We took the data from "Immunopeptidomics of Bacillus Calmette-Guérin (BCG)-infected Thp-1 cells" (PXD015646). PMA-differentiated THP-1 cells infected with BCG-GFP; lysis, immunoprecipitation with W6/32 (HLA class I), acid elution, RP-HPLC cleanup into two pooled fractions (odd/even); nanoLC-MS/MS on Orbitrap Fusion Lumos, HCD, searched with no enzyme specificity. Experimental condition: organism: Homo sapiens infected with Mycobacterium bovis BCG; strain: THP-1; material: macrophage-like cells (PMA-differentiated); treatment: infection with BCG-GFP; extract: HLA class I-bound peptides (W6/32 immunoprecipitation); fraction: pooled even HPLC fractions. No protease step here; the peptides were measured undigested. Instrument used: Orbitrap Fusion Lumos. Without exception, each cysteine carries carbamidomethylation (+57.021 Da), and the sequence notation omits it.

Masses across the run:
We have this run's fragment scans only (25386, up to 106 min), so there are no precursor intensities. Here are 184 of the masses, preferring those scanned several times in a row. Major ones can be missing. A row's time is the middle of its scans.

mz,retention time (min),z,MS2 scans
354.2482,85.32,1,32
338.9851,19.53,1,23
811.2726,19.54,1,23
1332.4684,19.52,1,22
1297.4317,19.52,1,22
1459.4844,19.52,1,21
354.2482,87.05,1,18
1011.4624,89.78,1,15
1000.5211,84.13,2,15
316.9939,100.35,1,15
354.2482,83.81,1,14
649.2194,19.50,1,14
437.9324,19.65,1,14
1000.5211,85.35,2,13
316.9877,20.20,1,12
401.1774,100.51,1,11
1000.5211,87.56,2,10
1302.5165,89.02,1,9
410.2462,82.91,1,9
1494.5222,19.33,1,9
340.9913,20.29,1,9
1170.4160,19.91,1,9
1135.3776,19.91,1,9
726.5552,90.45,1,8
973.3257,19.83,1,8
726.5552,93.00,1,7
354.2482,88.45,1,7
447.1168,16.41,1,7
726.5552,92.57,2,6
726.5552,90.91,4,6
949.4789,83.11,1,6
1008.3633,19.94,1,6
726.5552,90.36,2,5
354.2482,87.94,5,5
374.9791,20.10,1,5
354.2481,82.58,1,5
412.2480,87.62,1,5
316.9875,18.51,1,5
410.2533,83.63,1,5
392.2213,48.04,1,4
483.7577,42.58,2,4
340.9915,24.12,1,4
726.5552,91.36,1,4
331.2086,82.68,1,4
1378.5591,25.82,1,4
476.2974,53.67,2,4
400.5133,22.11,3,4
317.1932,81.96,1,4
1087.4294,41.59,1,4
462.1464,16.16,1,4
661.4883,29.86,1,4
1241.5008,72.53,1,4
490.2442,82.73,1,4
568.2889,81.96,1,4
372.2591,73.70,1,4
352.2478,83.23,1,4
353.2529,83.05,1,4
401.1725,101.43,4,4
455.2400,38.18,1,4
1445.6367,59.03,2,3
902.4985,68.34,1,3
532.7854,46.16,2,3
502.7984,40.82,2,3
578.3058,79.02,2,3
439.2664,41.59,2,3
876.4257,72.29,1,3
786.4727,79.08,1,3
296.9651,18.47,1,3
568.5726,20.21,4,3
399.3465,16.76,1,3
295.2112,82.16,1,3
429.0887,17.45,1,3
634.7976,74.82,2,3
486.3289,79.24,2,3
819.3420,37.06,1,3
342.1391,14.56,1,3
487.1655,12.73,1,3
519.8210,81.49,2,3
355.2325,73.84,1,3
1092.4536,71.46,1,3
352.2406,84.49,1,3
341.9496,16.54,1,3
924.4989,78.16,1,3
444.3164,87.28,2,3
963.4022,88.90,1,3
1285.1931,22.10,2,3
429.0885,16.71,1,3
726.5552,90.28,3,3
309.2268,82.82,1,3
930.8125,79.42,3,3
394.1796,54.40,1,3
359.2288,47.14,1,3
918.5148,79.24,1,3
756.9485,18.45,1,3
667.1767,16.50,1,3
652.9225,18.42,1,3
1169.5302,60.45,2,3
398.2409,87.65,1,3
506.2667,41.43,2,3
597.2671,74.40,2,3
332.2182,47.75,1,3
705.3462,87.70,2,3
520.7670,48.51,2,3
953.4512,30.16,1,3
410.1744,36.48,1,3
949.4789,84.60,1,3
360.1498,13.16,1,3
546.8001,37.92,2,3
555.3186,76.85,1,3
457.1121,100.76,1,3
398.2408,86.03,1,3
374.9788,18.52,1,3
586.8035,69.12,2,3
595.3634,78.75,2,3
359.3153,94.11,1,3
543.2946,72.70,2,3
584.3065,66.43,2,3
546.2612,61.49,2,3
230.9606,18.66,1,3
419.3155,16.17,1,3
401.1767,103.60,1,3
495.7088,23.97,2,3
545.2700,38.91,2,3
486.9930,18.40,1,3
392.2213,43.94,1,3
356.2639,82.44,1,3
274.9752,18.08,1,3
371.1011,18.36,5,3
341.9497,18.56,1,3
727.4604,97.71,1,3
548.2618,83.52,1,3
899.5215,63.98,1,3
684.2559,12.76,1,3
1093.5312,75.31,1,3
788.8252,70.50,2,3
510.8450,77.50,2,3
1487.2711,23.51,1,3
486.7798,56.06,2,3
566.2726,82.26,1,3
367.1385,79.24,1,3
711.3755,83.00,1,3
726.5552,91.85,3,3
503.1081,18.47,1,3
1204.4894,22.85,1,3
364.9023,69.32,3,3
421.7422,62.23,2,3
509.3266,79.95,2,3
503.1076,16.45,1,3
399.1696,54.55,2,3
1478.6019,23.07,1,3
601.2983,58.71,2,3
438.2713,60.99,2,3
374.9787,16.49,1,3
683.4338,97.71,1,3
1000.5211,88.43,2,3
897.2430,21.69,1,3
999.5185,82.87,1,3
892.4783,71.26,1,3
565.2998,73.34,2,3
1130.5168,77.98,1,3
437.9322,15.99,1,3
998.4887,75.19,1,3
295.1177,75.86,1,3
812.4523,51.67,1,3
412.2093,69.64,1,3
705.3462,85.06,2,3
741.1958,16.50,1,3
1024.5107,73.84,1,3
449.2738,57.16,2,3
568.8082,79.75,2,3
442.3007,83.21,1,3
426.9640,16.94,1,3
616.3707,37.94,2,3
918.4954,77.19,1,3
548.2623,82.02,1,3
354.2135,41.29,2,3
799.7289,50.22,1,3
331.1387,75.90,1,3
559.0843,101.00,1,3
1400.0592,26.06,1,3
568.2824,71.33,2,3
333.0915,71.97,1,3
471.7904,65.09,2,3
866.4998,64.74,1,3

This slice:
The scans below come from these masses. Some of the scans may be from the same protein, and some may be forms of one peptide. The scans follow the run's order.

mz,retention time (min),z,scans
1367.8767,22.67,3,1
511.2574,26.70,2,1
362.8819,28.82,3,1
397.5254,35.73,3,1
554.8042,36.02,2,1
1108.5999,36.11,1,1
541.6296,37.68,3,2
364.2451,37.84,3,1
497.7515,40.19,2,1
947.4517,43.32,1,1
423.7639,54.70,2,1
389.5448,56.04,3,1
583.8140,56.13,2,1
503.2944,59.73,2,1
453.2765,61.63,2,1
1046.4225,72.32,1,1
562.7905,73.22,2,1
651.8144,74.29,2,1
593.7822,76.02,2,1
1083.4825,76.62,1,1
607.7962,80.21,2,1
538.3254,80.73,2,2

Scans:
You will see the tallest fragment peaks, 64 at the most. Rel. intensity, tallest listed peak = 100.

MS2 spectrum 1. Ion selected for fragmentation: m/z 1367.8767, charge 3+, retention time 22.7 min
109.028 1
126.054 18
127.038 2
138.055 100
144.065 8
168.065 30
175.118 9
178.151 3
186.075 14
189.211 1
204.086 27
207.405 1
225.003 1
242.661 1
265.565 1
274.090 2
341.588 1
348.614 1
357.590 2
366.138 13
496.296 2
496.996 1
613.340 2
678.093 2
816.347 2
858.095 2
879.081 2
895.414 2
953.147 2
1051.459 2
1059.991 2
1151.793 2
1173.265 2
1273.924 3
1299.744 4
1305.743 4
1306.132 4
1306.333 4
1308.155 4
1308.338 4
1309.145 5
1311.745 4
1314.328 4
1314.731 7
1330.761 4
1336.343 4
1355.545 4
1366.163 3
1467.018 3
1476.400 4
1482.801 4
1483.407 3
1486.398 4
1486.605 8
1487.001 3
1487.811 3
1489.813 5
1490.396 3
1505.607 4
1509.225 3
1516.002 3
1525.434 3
Suggested sequence: unassigned

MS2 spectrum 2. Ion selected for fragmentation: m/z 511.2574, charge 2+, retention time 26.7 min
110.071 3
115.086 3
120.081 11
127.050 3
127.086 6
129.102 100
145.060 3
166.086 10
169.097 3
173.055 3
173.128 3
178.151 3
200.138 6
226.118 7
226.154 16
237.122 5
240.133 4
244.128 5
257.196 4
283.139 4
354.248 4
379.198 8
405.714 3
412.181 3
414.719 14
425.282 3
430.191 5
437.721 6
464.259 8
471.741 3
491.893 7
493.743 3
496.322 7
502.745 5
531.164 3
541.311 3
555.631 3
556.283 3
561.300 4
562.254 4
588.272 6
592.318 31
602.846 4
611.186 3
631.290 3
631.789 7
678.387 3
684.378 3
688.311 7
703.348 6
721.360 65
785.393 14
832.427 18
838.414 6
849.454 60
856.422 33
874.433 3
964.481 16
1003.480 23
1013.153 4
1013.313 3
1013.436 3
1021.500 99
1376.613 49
Suggested sequence: GDKEQRAAF
Match confidence: almost certain, 99%
Fragment matches: [(120.081, "F immonium"), (145.060, "a2"), (166.086, "y1"), (173.055, "b2"), (237.122, "y2"), (283.139, "b3-18"), (412.181, "b4-18"), (430.191, "b4"), (464.259, "y4"), (502.745, "parent-17^2"), (592.318, "y5"), (703.348, "y6-18"), (721.360, "y6"), (785.393, "b7"), (832.427, "y7-17"), (838.414, "b8-18"), (849.454, "y7"), (856.422, "b8"), (964.481, "y8"), (1021.500, "parent")]

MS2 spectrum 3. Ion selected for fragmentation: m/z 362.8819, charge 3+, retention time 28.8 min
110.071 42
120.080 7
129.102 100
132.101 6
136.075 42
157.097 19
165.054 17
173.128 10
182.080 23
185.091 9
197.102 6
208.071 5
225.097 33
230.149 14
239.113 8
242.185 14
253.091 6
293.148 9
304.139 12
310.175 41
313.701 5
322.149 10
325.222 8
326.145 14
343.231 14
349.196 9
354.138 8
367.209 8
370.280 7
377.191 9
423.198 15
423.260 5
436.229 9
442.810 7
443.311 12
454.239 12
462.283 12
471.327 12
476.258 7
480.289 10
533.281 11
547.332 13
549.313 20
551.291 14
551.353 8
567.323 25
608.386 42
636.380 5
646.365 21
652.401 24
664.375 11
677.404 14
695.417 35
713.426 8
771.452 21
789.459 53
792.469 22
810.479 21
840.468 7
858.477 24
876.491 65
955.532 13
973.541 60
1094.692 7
Suggested sequence: LPSHTKIKY
Match confidence: almost certain, 99%
Fragment matches: [(110.071, "H immonium"), (136.075, "Y immonium"), (182.080, "y1"), (293.148, "y2-17"), (304.139, "internal PSH-18"), (310.175, "y2"), (322.149, "internal PSH"), (325.222, "internal TKI-18"), (326.145, "internal SHT"), (343.231, "internal TKI"), (349.196, "internal HTK-18"), (367.209, "internal HTK"), (370.280, "internal KIK"), (423.198, "internal PSHT"), (423.260, "y3"), (454.239, "internal SHTK"), (471.327, "internal TKIK"), (480.289, "internal HTKI"), (551.291, "internal PSHTK"), (551.353, "y4"), (636.380, "a6"), (646.365, "b6-18"), (652.401, "y5"), (664.375, "b6"), (771.452, "y6-18"), (789.459, "y6"), (858.477, "y7-18"), (876.491, "y7"), (955.532, "y8-18"), (973.541, "y8")]

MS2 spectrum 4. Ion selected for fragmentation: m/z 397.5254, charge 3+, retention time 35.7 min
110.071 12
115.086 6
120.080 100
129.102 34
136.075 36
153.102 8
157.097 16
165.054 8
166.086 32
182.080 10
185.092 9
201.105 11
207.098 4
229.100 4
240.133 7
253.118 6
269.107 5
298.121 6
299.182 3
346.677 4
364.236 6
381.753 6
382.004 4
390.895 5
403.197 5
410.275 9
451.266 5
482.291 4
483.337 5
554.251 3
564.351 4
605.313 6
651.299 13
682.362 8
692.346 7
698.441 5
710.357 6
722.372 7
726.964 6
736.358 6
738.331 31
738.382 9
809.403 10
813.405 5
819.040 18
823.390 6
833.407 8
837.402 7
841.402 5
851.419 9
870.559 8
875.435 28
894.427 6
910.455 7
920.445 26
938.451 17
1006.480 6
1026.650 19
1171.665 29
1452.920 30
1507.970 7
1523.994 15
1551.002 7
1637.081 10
Suggested sequence: SPMHERVTSF
Match confidence: almost certain, 99%
Fragment matches: [(110.071, "H immonium"), (120.080, "F immonium"), (157.097, "a2"), (166.086, "y1"), (185.092, "b2"), (253.118, "y2"), (298.121, "b3-18"), (554.251, "internal MHER"), (651.299, "internal PMHER"), (738.331, "b6"), (738.382, "y6"), (809.403, "a7"), (837.402, "b7"), (875.435, "y7"), (910.455, "a8"), (920.445, "b8-18"), (938.451, "b8"), (1006.480, "y8")]

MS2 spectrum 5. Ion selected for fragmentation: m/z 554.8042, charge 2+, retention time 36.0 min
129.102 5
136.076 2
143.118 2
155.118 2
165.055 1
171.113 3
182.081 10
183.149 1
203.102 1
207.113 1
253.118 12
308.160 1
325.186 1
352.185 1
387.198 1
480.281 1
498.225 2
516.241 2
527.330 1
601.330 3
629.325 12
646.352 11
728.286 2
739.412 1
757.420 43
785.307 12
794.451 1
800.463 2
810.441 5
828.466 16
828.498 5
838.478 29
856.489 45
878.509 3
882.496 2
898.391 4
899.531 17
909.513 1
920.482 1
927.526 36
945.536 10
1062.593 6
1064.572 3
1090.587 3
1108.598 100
Suggested sequence: TERELKVAY
Match confidence: almost certain, 99%
Fragment matches: [(136.076, "Y immonium"), (143.118, "internal VA-28"), (171.113, "internal VA"), (182.081, "y1"), (203.102, "a2"), (253.118, "y2"), (352.185, "y3"), (387.198, "b3"), (480.281, "y4"), (498.225, "b4-18"), (516.241, "b4"), (527.330, "internal RELK"), (601.330, "a5"), (629.325, "b5"), (739.412, "b6-18"), (757.420, "b6"), (828.498, "a7"), (838.478, "b7-18"), (856.489, "b7"), (878.509, "y7"), (899.531, "a8"), (909.513, "b8-18"), (927.526, "b8"), (1108.598, "parent")]

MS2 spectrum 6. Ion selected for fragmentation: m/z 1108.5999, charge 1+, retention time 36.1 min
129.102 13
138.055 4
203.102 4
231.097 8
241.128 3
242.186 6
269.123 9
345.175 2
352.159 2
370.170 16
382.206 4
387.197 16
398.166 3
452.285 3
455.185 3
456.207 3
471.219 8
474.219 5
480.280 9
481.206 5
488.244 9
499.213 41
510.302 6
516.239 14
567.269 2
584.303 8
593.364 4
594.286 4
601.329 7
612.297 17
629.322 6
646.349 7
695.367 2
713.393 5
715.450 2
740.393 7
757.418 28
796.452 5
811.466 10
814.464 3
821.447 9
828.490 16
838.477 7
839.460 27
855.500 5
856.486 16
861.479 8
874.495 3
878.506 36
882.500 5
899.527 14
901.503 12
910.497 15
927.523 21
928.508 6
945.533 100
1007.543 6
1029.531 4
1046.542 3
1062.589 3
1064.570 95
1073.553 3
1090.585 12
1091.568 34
Same neutral mass as scan 5, at another charge and at about the same time. Shared peaks include that scan's b3, b4, b5, b6, b7, b8, y4 and y7.
Suggested sequence: TERELKVAY
Match confidence: almost certain, 99%
Fragment matches: [(203.102, "a2"), (231.097, "b2"), (242.186, "internal LK"), (387.197, "b3"), (480.280, "y4"), (488.244, "a4"), (499.213, "b4-17"), (516.239, "b4"), (593.364, "y5"), (601.329, "a5"), (612.297, "b5-17"), (629.322, "b5"), (740.393, "b6-17"), (757.418, "b6"), (828.490, "a7"), (838.477, "b7-18"), (839.460, "b7-17"), (856.486, "b7"), (861.479, "y7-17"), (878.506, "y7"), (899.527, "a8"), (910.497, "b8-17"), (927.523, "b8"), (1007.543, "y8"), (1090.585, "parent-18"), (1091.568, "parent-17")]

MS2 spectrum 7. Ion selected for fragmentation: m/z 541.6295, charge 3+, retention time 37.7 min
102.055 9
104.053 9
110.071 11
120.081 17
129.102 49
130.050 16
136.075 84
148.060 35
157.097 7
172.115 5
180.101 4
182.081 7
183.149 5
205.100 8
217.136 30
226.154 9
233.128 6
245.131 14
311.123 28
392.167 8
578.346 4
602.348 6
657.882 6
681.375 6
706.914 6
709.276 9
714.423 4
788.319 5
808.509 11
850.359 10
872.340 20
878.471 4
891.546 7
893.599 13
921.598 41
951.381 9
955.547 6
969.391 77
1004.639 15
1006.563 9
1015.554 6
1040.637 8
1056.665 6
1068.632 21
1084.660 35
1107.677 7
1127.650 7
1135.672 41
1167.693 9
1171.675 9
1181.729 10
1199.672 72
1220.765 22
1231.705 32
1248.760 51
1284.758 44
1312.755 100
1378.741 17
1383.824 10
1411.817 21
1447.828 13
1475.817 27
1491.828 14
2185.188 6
Suggested sequence: MLM[Oxidation]PKKNRIAIYE
Match confidence: almost certain, 99%
Fragment matches: [(102.055, "E immonium"), (104.053, "M immonium"), (130.050, "y1-18"), (136.075, "Y immonium"), (148.060, "y1"), (217.136, "a2"), (226.154, "internal PK"), (245.131, "b2"), (311.123, "y2"), (392.167, "b3"), (878.471, "y7"), (1006.563, "y8"), (1015.554, "b8"), (1135.672, "b10-64"), (1171.675, "a10"), (1199.672, "b10"), (1231.705, "y10"), (1248.760, "b11-64"), (1284.758, "a11"), (1312.755, "b11"), (1378.741, "y11"), (1411.817, "b12-64"), (1447.828, "a12"), (1475.817, "b12"), (1491.828, "y12")]

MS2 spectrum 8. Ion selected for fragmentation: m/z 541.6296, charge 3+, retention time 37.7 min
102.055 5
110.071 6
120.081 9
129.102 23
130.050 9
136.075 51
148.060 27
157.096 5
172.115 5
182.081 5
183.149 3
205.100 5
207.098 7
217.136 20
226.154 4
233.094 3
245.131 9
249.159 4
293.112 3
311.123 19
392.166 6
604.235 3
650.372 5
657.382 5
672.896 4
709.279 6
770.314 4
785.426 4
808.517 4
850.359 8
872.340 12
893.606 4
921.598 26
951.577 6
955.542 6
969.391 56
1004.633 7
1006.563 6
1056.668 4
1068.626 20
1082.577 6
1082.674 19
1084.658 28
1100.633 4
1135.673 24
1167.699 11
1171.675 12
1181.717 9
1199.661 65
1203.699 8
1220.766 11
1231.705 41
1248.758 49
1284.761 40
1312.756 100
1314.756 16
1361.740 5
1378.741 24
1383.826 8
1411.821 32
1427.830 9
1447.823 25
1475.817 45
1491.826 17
The same precursor as scan 7 and at about the same time. Recurring here: that scan's b11, b12, y1, y2, y8, y10, y11 and y12.
Suggested sequence: MLM[Oxidation]PKKNRIAIYE
Match confidence: almost certain, 98%
Fragment matches: [(102.055, "E immonium"), (130.050, "y1-18"), (136.075, "Y immonium"), (148.060, "y1"), (217.136, "a2"), (226.154, "internal PK"), (245.131, "b2"), (293.112, "y2-18"), (311.123, "y2"), (392.166, "b3"), (1006.563, "y8"), (1135.673, "b10-64"), (1171.675, "a10"), (1199.661, "b10"), (1231.705, "y10"), (1248.758, "b11-64"), (1284.761, "a11"), (1312.756, "b11"), (1314.756, "y11-64"), (1378.741, "y11"), (1411.821, "b12-64"), (1427.830, "y12-64"), (1447.823, "a12"), (1475.817, "b12"), (1491.826, "y12")]

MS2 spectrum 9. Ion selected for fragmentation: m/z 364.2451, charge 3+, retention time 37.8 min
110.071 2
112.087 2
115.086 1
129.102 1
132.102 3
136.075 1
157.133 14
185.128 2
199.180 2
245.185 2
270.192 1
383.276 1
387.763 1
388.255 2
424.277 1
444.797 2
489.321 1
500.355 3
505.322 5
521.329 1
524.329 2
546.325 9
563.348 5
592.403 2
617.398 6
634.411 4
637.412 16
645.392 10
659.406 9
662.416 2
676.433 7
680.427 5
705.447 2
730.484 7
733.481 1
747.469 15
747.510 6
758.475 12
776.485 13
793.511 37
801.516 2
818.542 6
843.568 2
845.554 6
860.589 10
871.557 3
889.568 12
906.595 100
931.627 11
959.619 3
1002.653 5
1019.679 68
Suggested sequence: ALLRHRVLL
Match confidence: almost certain, 99%
Fragment matches: [(110.071, "H immonium"), (112.087, "R-17 immonium"), (132.102, "y1"), (157.133, "a2"), (185.128, "b2"), (245.185, "y2"), (270.192, "internal LR"), (383.276, "internal LLR"), (500.355, "y4"), (563.348, "internal LRHR"), (637.412, "y5"), (747.469, "b6"), (776.485, "y6-17"), (793.511, "y6"), (889.568, "y7-17"), (906.595, "y7"), (931.627, "a8"), (959.619, "b8"), (1002.653, "y8-17"), (1019.679, "y8")]

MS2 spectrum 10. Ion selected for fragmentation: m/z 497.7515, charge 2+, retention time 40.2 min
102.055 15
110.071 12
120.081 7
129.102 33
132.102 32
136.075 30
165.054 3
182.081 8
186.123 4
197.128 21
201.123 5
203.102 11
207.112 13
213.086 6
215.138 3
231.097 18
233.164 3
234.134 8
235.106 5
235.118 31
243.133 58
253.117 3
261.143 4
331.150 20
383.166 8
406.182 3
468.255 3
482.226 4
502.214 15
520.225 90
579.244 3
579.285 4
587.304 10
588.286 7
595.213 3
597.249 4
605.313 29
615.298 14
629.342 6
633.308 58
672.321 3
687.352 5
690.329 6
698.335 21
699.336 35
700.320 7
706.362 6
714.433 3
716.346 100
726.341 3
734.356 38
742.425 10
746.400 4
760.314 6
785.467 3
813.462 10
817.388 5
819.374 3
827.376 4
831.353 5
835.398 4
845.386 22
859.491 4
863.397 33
Suggested sequence: HPNGNITEL
Match confidence: almost certain, 99%
Fragment matches: [(102.055, "E immonium"), (110.071, "H immonium"), (132.102, "y1"), (197.128, "internal IT-18"), (203.102, "internal TE-28"), (213.086, "internal TE-18"), (215.138, "internal IT"), (231.097, "internal TE"), (235.118, "b2"), (243.133, "y2-18"), (261.143, "y2"), (331.150, "b3-18"), (383.166, "internal PNGN"), (406.182, "b4"), (502.214, "b5-18"), (520.225, "b5"), (605.313, "a6"), (615.298, "b6-18"), (633.308, "b6"), (706.362, "a7"), (716.346, "b7-18"), (734.356, "b7"), (835.398, "a8"), (845.386, "b8-18"), (863.397, "b8")]

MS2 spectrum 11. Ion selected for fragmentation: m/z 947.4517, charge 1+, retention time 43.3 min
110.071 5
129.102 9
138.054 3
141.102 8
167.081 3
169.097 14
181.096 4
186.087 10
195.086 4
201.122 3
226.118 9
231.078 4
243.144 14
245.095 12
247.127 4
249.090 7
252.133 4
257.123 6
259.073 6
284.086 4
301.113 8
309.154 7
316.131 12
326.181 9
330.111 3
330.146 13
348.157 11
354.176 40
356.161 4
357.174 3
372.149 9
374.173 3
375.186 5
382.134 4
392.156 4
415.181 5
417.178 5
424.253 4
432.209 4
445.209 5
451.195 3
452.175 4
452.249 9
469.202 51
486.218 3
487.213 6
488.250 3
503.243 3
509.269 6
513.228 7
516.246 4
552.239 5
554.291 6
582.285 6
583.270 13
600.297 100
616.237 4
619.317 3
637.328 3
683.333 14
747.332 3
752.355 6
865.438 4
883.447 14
Suggested sequence: VTM[Oxidation]PAGQDL
Match confidence: almost certain, 99%
Fragment matches: [(201.122, "b2"), (226.118, "internal PAG"), (247.127, "y2"), (257.123, "internal AGQ"), (301.113, "internal GQD"), (316.131, "internal M[Oxidation]PA"), (348.157, "b3"), (354.176, "internal PAGQ"), (357.174, "y3-18"), (372.149, "internal AGQD"), (375.186, "y3"), (415.181, "y4-17"), (417.178, "internal TM[Oxidation]PA"), (432.209, "y4"), (445.209, "b4"), (452.249, "b5-64"), (469.202, "internal PAGQD"), (486.218, "y5-17"), (488.250, "a5"), (503.243, "y5"), (509.269, "b6-64"), (516.246, "b5"), (582.285, "y6-18"), (583.270, "y6-17"), (600.297, "y6"), (637.328, "b7-64"), (683.333, "y7-64"), (747.332, "y7"), (752.355, "b8-64"), (883.447, "parent-64")]

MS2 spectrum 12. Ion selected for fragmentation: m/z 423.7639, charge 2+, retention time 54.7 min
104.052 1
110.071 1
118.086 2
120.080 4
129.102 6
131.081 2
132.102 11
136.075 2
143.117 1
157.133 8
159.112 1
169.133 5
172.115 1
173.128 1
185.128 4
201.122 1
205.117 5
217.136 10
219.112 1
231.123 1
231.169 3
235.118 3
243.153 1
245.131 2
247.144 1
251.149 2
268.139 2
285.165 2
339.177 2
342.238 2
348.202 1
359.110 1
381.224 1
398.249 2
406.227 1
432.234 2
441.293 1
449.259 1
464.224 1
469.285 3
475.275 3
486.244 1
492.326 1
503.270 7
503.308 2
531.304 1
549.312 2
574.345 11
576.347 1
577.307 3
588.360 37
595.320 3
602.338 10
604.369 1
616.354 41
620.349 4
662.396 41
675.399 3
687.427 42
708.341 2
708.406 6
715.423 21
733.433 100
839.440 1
Suggested sequence: IAGRAFVL
Match confidence: highly likely, 90%
Fragment matches: [(120.080, "F immonium"), (132.102, "y1"), (157.133, "a2"), (185.128, "b2"), (219.112, "internal AF"), (231.169, "y2"), (247.144, "internal FV"), (285.165, "internal AGR"), (381.224, "b4-17"), (398.249, "b4"), (432.234, "internal GRAF"), (441.293, "a5"), (469.285, "b5"), (588.360, "a6"), (616.354, "b6"), (662.396, "y6"), (687.427, "a7"), (715.423, "b7"), (733.433, "y7")]

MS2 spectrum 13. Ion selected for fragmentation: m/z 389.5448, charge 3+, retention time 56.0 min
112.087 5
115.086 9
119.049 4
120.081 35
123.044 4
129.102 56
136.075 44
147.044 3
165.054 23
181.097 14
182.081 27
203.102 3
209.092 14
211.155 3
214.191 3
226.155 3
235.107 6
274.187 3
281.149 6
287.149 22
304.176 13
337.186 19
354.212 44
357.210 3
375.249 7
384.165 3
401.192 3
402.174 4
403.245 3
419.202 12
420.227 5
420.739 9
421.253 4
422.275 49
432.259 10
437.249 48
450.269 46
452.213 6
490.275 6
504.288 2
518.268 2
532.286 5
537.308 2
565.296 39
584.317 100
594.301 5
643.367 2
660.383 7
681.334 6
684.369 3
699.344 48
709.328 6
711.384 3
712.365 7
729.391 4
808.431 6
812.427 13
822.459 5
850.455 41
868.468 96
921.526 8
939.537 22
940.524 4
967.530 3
Suggested sequence: EPKIDFRVY
Match confidence: almost certain, 99%
Fragment matches: [(112.087, "R-17 immonium"), (120.081, "F immonium"), (136.075, "Y immonium"), (182.081, "y1"), (209.092, "b2-18"), (226.155, "internal PK"), (281.149, "y2"), (304.176, "internal FR"), (337.186, "b3-18"), (357.210, "internal KID"), (403.245, "internal FRV"), (419.202, "internal DFR"), (420.227, "y3-17"), (437.249, "y3"), (450.269, "b4-18"), (518.268, "internal DFRV"), (532.286, "internal IDFR"), (565.296, "b5-18"), (584.317, "y4"), (681.334, "y5-18"), (699.344, "y5"), (712.365, "b6-18"), (812.427, "y6"), (868.468, "b7-18"), (940.524, "y7"), (967.530, "b8-18")]

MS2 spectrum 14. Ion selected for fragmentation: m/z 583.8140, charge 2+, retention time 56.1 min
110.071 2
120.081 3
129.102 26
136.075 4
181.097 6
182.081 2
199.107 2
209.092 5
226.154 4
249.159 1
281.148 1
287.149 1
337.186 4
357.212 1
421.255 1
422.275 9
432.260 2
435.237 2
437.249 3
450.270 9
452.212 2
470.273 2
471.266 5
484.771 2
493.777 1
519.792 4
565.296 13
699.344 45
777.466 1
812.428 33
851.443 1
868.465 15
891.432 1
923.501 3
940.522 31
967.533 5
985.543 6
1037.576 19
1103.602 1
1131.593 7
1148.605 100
Same neutral mass as scan 13, in a different charge state and at about the same time. The peaks in common include scan 13's y1, y2, y3, y5, y6 and y7.
Suggested sequence: EPKIDFRVY
Match confidence: almost certain, 99%
Fragment matches: [(120.081, "F immonium"), (136.075, "Y immonium"), (182.081, "y1"), (199.107, "a2"), (209.092, "b2-18"), (226.154, "internal PK"), (281.148, "y2"), (337.186, "b3-18"), (357.212, "internal KID"), (437.249, "y3"), (450.270, "b4-18"), (565.296, "b5-18"), (699.344, "y5"), (812.428, "y6"), (868.465, "b7-18"), (923.501, "y7-17"), (940.522, "y7"), (967.533, "b8-18"), (985.543, "b8"), (1037.576, "y8")]

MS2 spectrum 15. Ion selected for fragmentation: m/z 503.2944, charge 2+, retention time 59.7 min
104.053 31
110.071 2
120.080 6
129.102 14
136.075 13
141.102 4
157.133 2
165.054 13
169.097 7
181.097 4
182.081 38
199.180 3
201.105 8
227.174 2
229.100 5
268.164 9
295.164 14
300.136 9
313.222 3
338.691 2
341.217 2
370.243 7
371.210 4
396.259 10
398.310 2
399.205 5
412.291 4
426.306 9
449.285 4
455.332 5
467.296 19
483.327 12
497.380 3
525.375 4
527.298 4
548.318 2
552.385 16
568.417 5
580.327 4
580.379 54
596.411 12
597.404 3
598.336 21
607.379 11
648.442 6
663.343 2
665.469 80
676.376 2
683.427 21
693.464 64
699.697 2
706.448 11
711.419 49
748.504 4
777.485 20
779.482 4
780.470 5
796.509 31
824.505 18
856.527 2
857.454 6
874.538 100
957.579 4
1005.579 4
Suggested sequence: MPAVKAIIY
Match confidence: almost certain, 99%
Fragment matches: [(104.053, "M immonium"), (136.075, "Y immonium"), (141.102, "internal PA-28"), (169.097, "internal PA"), (182.081, "y1"), (199.180, "internal II-28"), (201.105, "a2"), (227.174, "internal II"), (229.100, "b2"), (268.164, "internal PAV"), (295.164, "y2"), (300.136, "b3"), (313.222, "internal KAI"), (370.243, "internal AVKA"), (371.210, "a4"), (396.259, "internal PAVK"), (399.205, "b4"), (412.291, "internal VKAI"), (426.306, "internal KAII"), (467.296, "internal PAVKA"), (527.298, "b5"), (580.327, "b6-18"), (580.379, "internal PAVKAI"), (598.336, "b6"), (607.379, "y5"), (683.427, "a7"), (706.448, "y6"), (711.419, "b7"), (777.485, "y7"), (796.509, "a8"), (824.505, "b8"), (874.538, "y8"), (1005.579, "parent")]

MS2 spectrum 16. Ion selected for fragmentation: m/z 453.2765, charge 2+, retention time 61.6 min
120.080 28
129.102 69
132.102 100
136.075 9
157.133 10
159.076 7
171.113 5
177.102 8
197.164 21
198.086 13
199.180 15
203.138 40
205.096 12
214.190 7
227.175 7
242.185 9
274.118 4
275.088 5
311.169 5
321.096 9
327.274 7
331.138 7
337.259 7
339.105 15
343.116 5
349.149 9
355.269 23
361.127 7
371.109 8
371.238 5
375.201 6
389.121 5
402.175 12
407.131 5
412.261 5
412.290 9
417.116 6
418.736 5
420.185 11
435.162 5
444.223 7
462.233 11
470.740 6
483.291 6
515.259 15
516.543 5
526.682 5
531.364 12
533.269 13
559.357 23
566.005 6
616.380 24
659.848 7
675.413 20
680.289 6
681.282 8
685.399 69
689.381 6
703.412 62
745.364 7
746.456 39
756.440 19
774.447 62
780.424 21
Suggested sequence: KIIGFGSAL
Match confidence: about even, 60%
Other possibilities: KLLGFGSAL - less likely, 35%
Fragment matches, assuming the first: [(120.080, "F immonium"), (132.102, "y1"), (159.076, "internal SA"), (171.113, "internal IG"), (177.102, "internal GF-28"), (199.180, "internal II-28"), (203.138, "y2"), (205.096, "internal GF"), (214.190, "a2"), (227.175, "internal II"), (242.185, "b2"), (327.274, "a3"), (337.259, "b3-18"), (349.149, "internal GFGS"), (355.269, "b3"), (375.201, "internal IGFG"), (412.290, "b4"), (531.364, "a5"), (533.269, "y6-18"), (559.357, "b5"), (616.380, "b6"), (675.413, "a7"), (685.399, "b7-18"), (703.412, "b7"), (746.456, "a8"), (756.440, "b8-18"), (774.447, "b8")]

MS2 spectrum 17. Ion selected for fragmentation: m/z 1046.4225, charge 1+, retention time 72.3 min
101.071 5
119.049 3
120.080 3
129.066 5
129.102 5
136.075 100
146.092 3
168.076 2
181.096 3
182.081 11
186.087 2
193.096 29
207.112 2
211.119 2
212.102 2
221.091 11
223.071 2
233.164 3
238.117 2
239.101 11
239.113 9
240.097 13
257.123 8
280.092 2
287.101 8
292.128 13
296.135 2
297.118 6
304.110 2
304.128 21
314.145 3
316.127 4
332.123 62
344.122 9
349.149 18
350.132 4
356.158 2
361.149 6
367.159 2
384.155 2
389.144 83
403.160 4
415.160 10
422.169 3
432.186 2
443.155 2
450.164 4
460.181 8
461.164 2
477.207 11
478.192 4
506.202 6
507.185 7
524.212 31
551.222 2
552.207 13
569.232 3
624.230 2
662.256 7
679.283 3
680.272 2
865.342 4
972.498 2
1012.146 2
Suggested sequence: [Gln->pyro-Glu]-QGYGYQQGY
Match confidence: almost certain, 99%
Fragment matches: [(101.071, "Q immonium"), (136.075, "Y immonium"), (182.081, "y1"), (186.087, "internal QG"), (221.091, "y2-18"), (239.101, "y2"), (257.123, "internal QQ"), (292.128, "internal YQ"), (304.128, "a3"), (314.145, "internal QQG"), (332.123, "b3"), (349.149, "y3-18"), (361.149, "a4"), (367.159, "y3"), (384.155, "internal YGY"), (389.144, "b4"), (477.207, "y4-18"), (478.192, "y4-17"), (524.212, "a5"), (552.207, "b5"), (662.256, "b6-18"), (865.342, "b8")]

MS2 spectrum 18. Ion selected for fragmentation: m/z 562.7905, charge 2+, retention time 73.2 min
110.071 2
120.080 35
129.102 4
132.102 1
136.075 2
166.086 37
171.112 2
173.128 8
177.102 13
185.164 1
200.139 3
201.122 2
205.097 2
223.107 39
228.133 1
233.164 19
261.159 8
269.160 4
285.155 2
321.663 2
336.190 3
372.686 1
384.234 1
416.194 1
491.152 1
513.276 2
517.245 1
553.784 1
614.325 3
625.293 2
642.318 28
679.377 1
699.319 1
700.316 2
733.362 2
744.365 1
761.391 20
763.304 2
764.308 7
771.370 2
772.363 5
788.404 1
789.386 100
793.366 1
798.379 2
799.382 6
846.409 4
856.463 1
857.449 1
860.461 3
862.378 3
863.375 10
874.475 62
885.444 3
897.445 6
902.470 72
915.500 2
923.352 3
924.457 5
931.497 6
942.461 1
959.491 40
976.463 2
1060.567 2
Suggested sequence: NLREEFIGF
Match confidence: almost certain, 99%
Fragment matches: [(120.080, "F immonium"), (166.086, "y1"), (171.112, "internal IG"), (200.139, "a2"), (205.097, "y2-18"), (223.107, "y2"), (228.133, "b2"), (321.663, "b5^2"), (336.190, "y3"), (384.234, "b3"), (513.276, "b4"), (553.784, "parent-18^2"), (614.325, "a5"), (625.293, "b5-17"), (642.318, "b5"), (761.391, "a6"), (771.370, "b6-18"), (772.363, "b6-17"), (789.386, "b6"), (874.475, "a7"), (885.444, "b7-17"), (897.445, "y7"), (902.470, "b7"), (931.497, "a8"), (942.461, "b8-17"), (959.491, "b8")]
Probable co-eluting peptide: FLVDMTM[Oxidation]HL, 2+, precursor 561.77. Ions: y1 132.102, b2 261.159, y2 269.160, y3 416.194, y4 517.245, y6 763.304, y7 862.378

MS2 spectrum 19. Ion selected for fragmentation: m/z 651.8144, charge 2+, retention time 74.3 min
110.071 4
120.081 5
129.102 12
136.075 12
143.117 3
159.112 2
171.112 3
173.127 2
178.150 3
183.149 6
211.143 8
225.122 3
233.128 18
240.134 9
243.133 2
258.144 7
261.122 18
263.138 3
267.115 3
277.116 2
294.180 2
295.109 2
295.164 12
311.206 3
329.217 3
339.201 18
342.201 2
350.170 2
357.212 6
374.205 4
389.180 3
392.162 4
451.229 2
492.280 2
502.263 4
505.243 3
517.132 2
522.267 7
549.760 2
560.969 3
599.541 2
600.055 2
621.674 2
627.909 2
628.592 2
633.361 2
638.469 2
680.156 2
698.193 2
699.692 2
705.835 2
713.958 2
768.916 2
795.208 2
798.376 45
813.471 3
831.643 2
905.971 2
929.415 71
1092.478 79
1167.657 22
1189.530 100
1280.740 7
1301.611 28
Suggested sequence: IPYMFEAREF
Match confidence: almost certain, 99%
Fragment matches: [(120.081, "F immonium"), (136.075, "Y immonium"), (183.149, "a2"), (211.143, "b2"), (233.128, "internal PY-28"), (261.122, "internal PY"), (267.115, "internal YM-28"), (277.116, "y2-18"), (295.109, "internal YM"), (374.205, "b3"), (392.162, "internal PYM"), (451.229, "y3"), (505.243, "b4"), (522.267, "y4"), (798.376, "y6"), (929.415, "y7"), (1092.478, "y8"), (1189.530, "y9")]

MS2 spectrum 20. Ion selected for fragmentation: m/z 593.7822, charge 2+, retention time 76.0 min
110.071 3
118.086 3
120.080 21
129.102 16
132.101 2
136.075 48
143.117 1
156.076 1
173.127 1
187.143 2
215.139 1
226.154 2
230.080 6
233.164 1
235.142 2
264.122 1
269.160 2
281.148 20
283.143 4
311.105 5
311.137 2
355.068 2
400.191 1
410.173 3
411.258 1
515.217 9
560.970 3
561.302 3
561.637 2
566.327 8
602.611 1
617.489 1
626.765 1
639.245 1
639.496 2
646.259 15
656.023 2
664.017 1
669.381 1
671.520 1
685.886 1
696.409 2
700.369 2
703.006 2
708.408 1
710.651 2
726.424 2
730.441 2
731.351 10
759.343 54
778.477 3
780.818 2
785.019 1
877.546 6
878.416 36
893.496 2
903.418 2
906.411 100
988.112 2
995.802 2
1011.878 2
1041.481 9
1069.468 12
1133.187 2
Suggested sequence: RQDDMLFYV
Match confidence: almost certain, 99%
Fragment matches: [(118.086, "y1"), (120.080, "F immonium"), (136.075, "Y immonium"), (281.148, "y2"), (283.143, "internal FY-28"), (311.137, "internal FY"), (400.191, "b3"), (515.217, "b4"), (646.259, "b5"), (731.351, "a6"), (759.343, "b6"), (878.416, "a7"), (906.411, "b7"), (1041.481, "a8"), (1069.468, "b8")]

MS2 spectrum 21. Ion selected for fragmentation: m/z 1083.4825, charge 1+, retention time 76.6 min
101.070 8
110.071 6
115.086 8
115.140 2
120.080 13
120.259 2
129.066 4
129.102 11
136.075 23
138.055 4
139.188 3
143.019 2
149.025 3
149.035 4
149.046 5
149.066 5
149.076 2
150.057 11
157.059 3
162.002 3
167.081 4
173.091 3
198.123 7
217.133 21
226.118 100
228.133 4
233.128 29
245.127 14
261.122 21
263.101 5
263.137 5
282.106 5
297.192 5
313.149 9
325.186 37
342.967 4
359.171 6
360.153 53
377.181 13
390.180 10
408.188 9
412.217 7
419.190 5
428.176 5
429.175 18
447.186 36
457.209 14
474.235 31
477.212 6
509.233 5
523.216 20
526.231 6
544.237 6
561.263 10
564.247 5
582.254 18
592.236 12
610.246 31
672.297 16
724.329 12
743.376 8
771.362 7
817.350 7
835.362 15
Suggested sequence: YPFDSPQVM
Match confidence: almost certain, 99%
Fragment matches: [(101.070, "Q immonium"), (120.080, "F immonium"), (136.075, "Y immonium"), (150.057, "y1"), (233.128, "a2"), (261.122, "b2"), (313.149, "internal SPQ"), (325.186, "internal PQV"), (359.171, "y3-18"), (360.153, "internal PFD"), (377.181, "y3"), (408.188, "b3"), (412.217, "internal SPQV"), (428.176, "internal DSPQ"), (447.186, "internal PFDS"), (457.209, "y4-17"), (474.235, "y4"), (523.216, "b4"), (544.237, "y5-17"), (561.263, "y5"), (582.254, "a5"), (592.236, "b5-18"), (610.246, "b5"), (672.297, "internal PFDSPQ"), (817.350, "b7-18"), (835.362, "b7")]

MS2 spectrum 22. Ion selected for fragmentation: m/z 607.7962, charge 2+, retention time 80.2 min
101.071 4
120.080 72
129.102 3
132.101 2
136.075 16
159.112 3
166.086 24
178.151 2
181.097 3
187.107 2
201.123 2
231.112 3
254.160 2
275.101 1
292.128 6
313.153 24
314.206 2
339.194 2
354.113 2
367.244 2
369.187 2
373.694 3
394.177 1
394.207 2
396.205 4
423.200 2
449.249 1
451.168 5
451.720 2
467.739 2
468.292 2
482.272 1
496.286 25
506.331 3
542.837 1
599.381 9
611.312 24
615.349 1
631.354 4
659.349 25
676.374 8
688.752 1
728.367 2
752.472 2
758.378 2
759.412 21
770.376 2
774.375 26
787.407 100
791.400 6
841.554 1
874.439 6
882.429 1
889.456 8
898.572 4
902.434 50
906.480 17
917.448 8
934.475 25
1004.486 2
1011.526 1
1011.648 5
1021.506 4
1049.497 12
Suggested sequence: DPRIEYQFF
Match confidence: almost certain, 99%
Fragment matches: [(101.071, "Q immonium"), (120.080, "F immonium"), (136.075, "Y immonium"), (166.086, "y1"), (254.160, "internal PR"), (292.128, "internal YQ"), (313.153, "y2"), (367.244, "internal PRI"), (369.187, "b3"), (423.200, "y3-18"), (451.720, "b7^2"), (482.272, "b4"), (496.286, "internal PRIE"), (611.312, "b5"), (659.349, "internal PRIEY"), (774.375, "b6"), (787.407, "internal PRIEYQ"), (874.439, "a7"), (902.434, "b7"), (1021.506, "a8"), (1049.497, "b8")]

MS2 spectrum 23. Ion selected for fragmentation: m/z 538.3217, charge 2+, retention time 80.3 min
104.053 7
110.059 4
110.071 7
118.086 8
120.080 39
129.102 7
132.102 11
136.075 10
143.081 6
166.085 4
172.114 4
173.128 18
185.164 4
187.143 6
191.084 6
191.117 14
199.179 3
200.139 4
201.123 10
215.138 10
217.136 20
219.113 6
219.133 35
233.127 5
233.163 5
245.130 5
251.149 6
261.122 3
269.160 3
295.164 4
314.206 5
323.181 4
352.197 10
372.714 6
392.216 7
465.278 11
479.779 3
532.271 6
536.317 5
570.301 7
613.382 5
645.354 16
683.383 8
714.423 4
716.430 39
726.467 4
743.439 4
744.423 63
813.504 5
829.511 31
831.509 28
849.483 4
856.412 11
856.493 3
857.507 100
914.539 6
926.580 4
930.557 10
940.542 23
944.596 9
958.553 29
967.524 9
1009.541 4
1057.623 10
Suggested sequence: MLMRLVLTV
Match confidence: almost certain, 99%
Fragment matches: [(104.053, "M immonium"), (118.086, "y1"), (187.143, "internal LT-28"), (201.123, "y2-18"), (215.138, "internal LT"), (217.136, "a2"), (219.133, "y2"), (245.130, "b2"), (314.206, "y3-18"), (323.181, "b5^2"), (372.714, "b6^2"), (479.779, "b8^2"), (532.271, "b4"), (645.354, "b5"), (716.430, "a6"), (744.423, "b6"), (813.504, "y7-18"), (829.511, "a7"), (831.509, "y7"), (857.507, "b7"), (926.580, "y8-18"), (930.557, "a8"), (940.542, "b8-18"), (944.596, "y8"), (958.553, "b8")]

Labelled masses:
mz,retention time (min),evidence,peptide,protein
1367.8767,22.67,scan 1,no label,-
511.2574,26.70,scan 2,GDKEQRAAF,SMARCA5
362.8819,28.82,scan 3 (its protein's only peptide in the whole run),LPSHTKIKY,CWC15 (rests on one peptide)
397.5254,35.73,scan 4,SPMHERVTSF,KIAA0930
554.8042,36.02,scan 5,TERELKVAY,KANK2
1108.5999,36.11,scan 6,TERELKVAY,KANK2
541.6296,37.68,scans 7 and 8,MLM[Oxidation]PKKNRIAIYE,RPS10
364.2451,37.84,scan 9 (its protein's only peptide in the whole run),ALLRHRVLL,TMEM268 (rests on one peptide)
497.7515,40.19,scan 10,HPNGNITEL,SND1
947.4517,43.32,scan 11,VTM[Oxidation]PAGQDL,NFYC
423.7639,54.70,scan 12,IAGRAFVL,THAP12
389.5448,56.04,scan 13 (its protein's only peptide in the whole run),EPKIDFRVY,TRPS1 (rests on one peptide)
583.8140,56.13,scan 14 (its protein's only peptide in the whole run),EPKIDFRVY,TRPS1 (rests on one peptide)
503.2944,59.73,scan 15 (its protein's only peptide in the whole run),MPAVKAIIY,FDFT1 (rests on one peptide)
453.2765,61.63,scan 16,KIIGFGSAL (I or L uncertain),AP2A2 (or a close relative)
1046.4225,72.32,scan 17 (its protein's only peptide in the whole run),[Gln->pyro-Glu]-QGYGYQQGY,HNRNPAB (rests on one peptide)
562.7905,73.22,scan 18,NLREEFIGF,THAP12
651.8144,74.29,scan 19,IPYMFEAREF,SND1
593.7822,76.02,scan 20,RQDDMLFYV,KIAA0930
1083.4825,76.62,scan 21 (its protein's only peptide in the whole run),YPFDSPQVM,UBE2W (rests on one peptide)
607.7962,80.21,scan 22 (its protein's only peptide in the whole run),DPRIEYQFF,UGGT1 (rests on one peptide)
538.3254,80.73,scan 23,MLMRLVLTV,PTGS1

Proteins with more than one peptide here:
- Scans 4 and 20: 2 peptides of Uncharacterized protein KIAA0930 (KIAA0930, Q6ICG6, Homo sapiens). These scans cover residues 47-55 and 279-288 of its 404 residues.
- Scans 10 and 19: 2 peptides of Staphylococcal nuclease domain-containing protein 1 (SND1, Q7KZF4, Homo sapiens). These scans cover residues 279-287 and 396-405 of its 910 residues.
- Scans 12 and 18: 2 peptides of 52 kDa repressor of the inhibitor of the protein kinase (THAP12, O43422, Homo sapiens). These scans cover residues 288-296 and 463-470 of its 761 residues.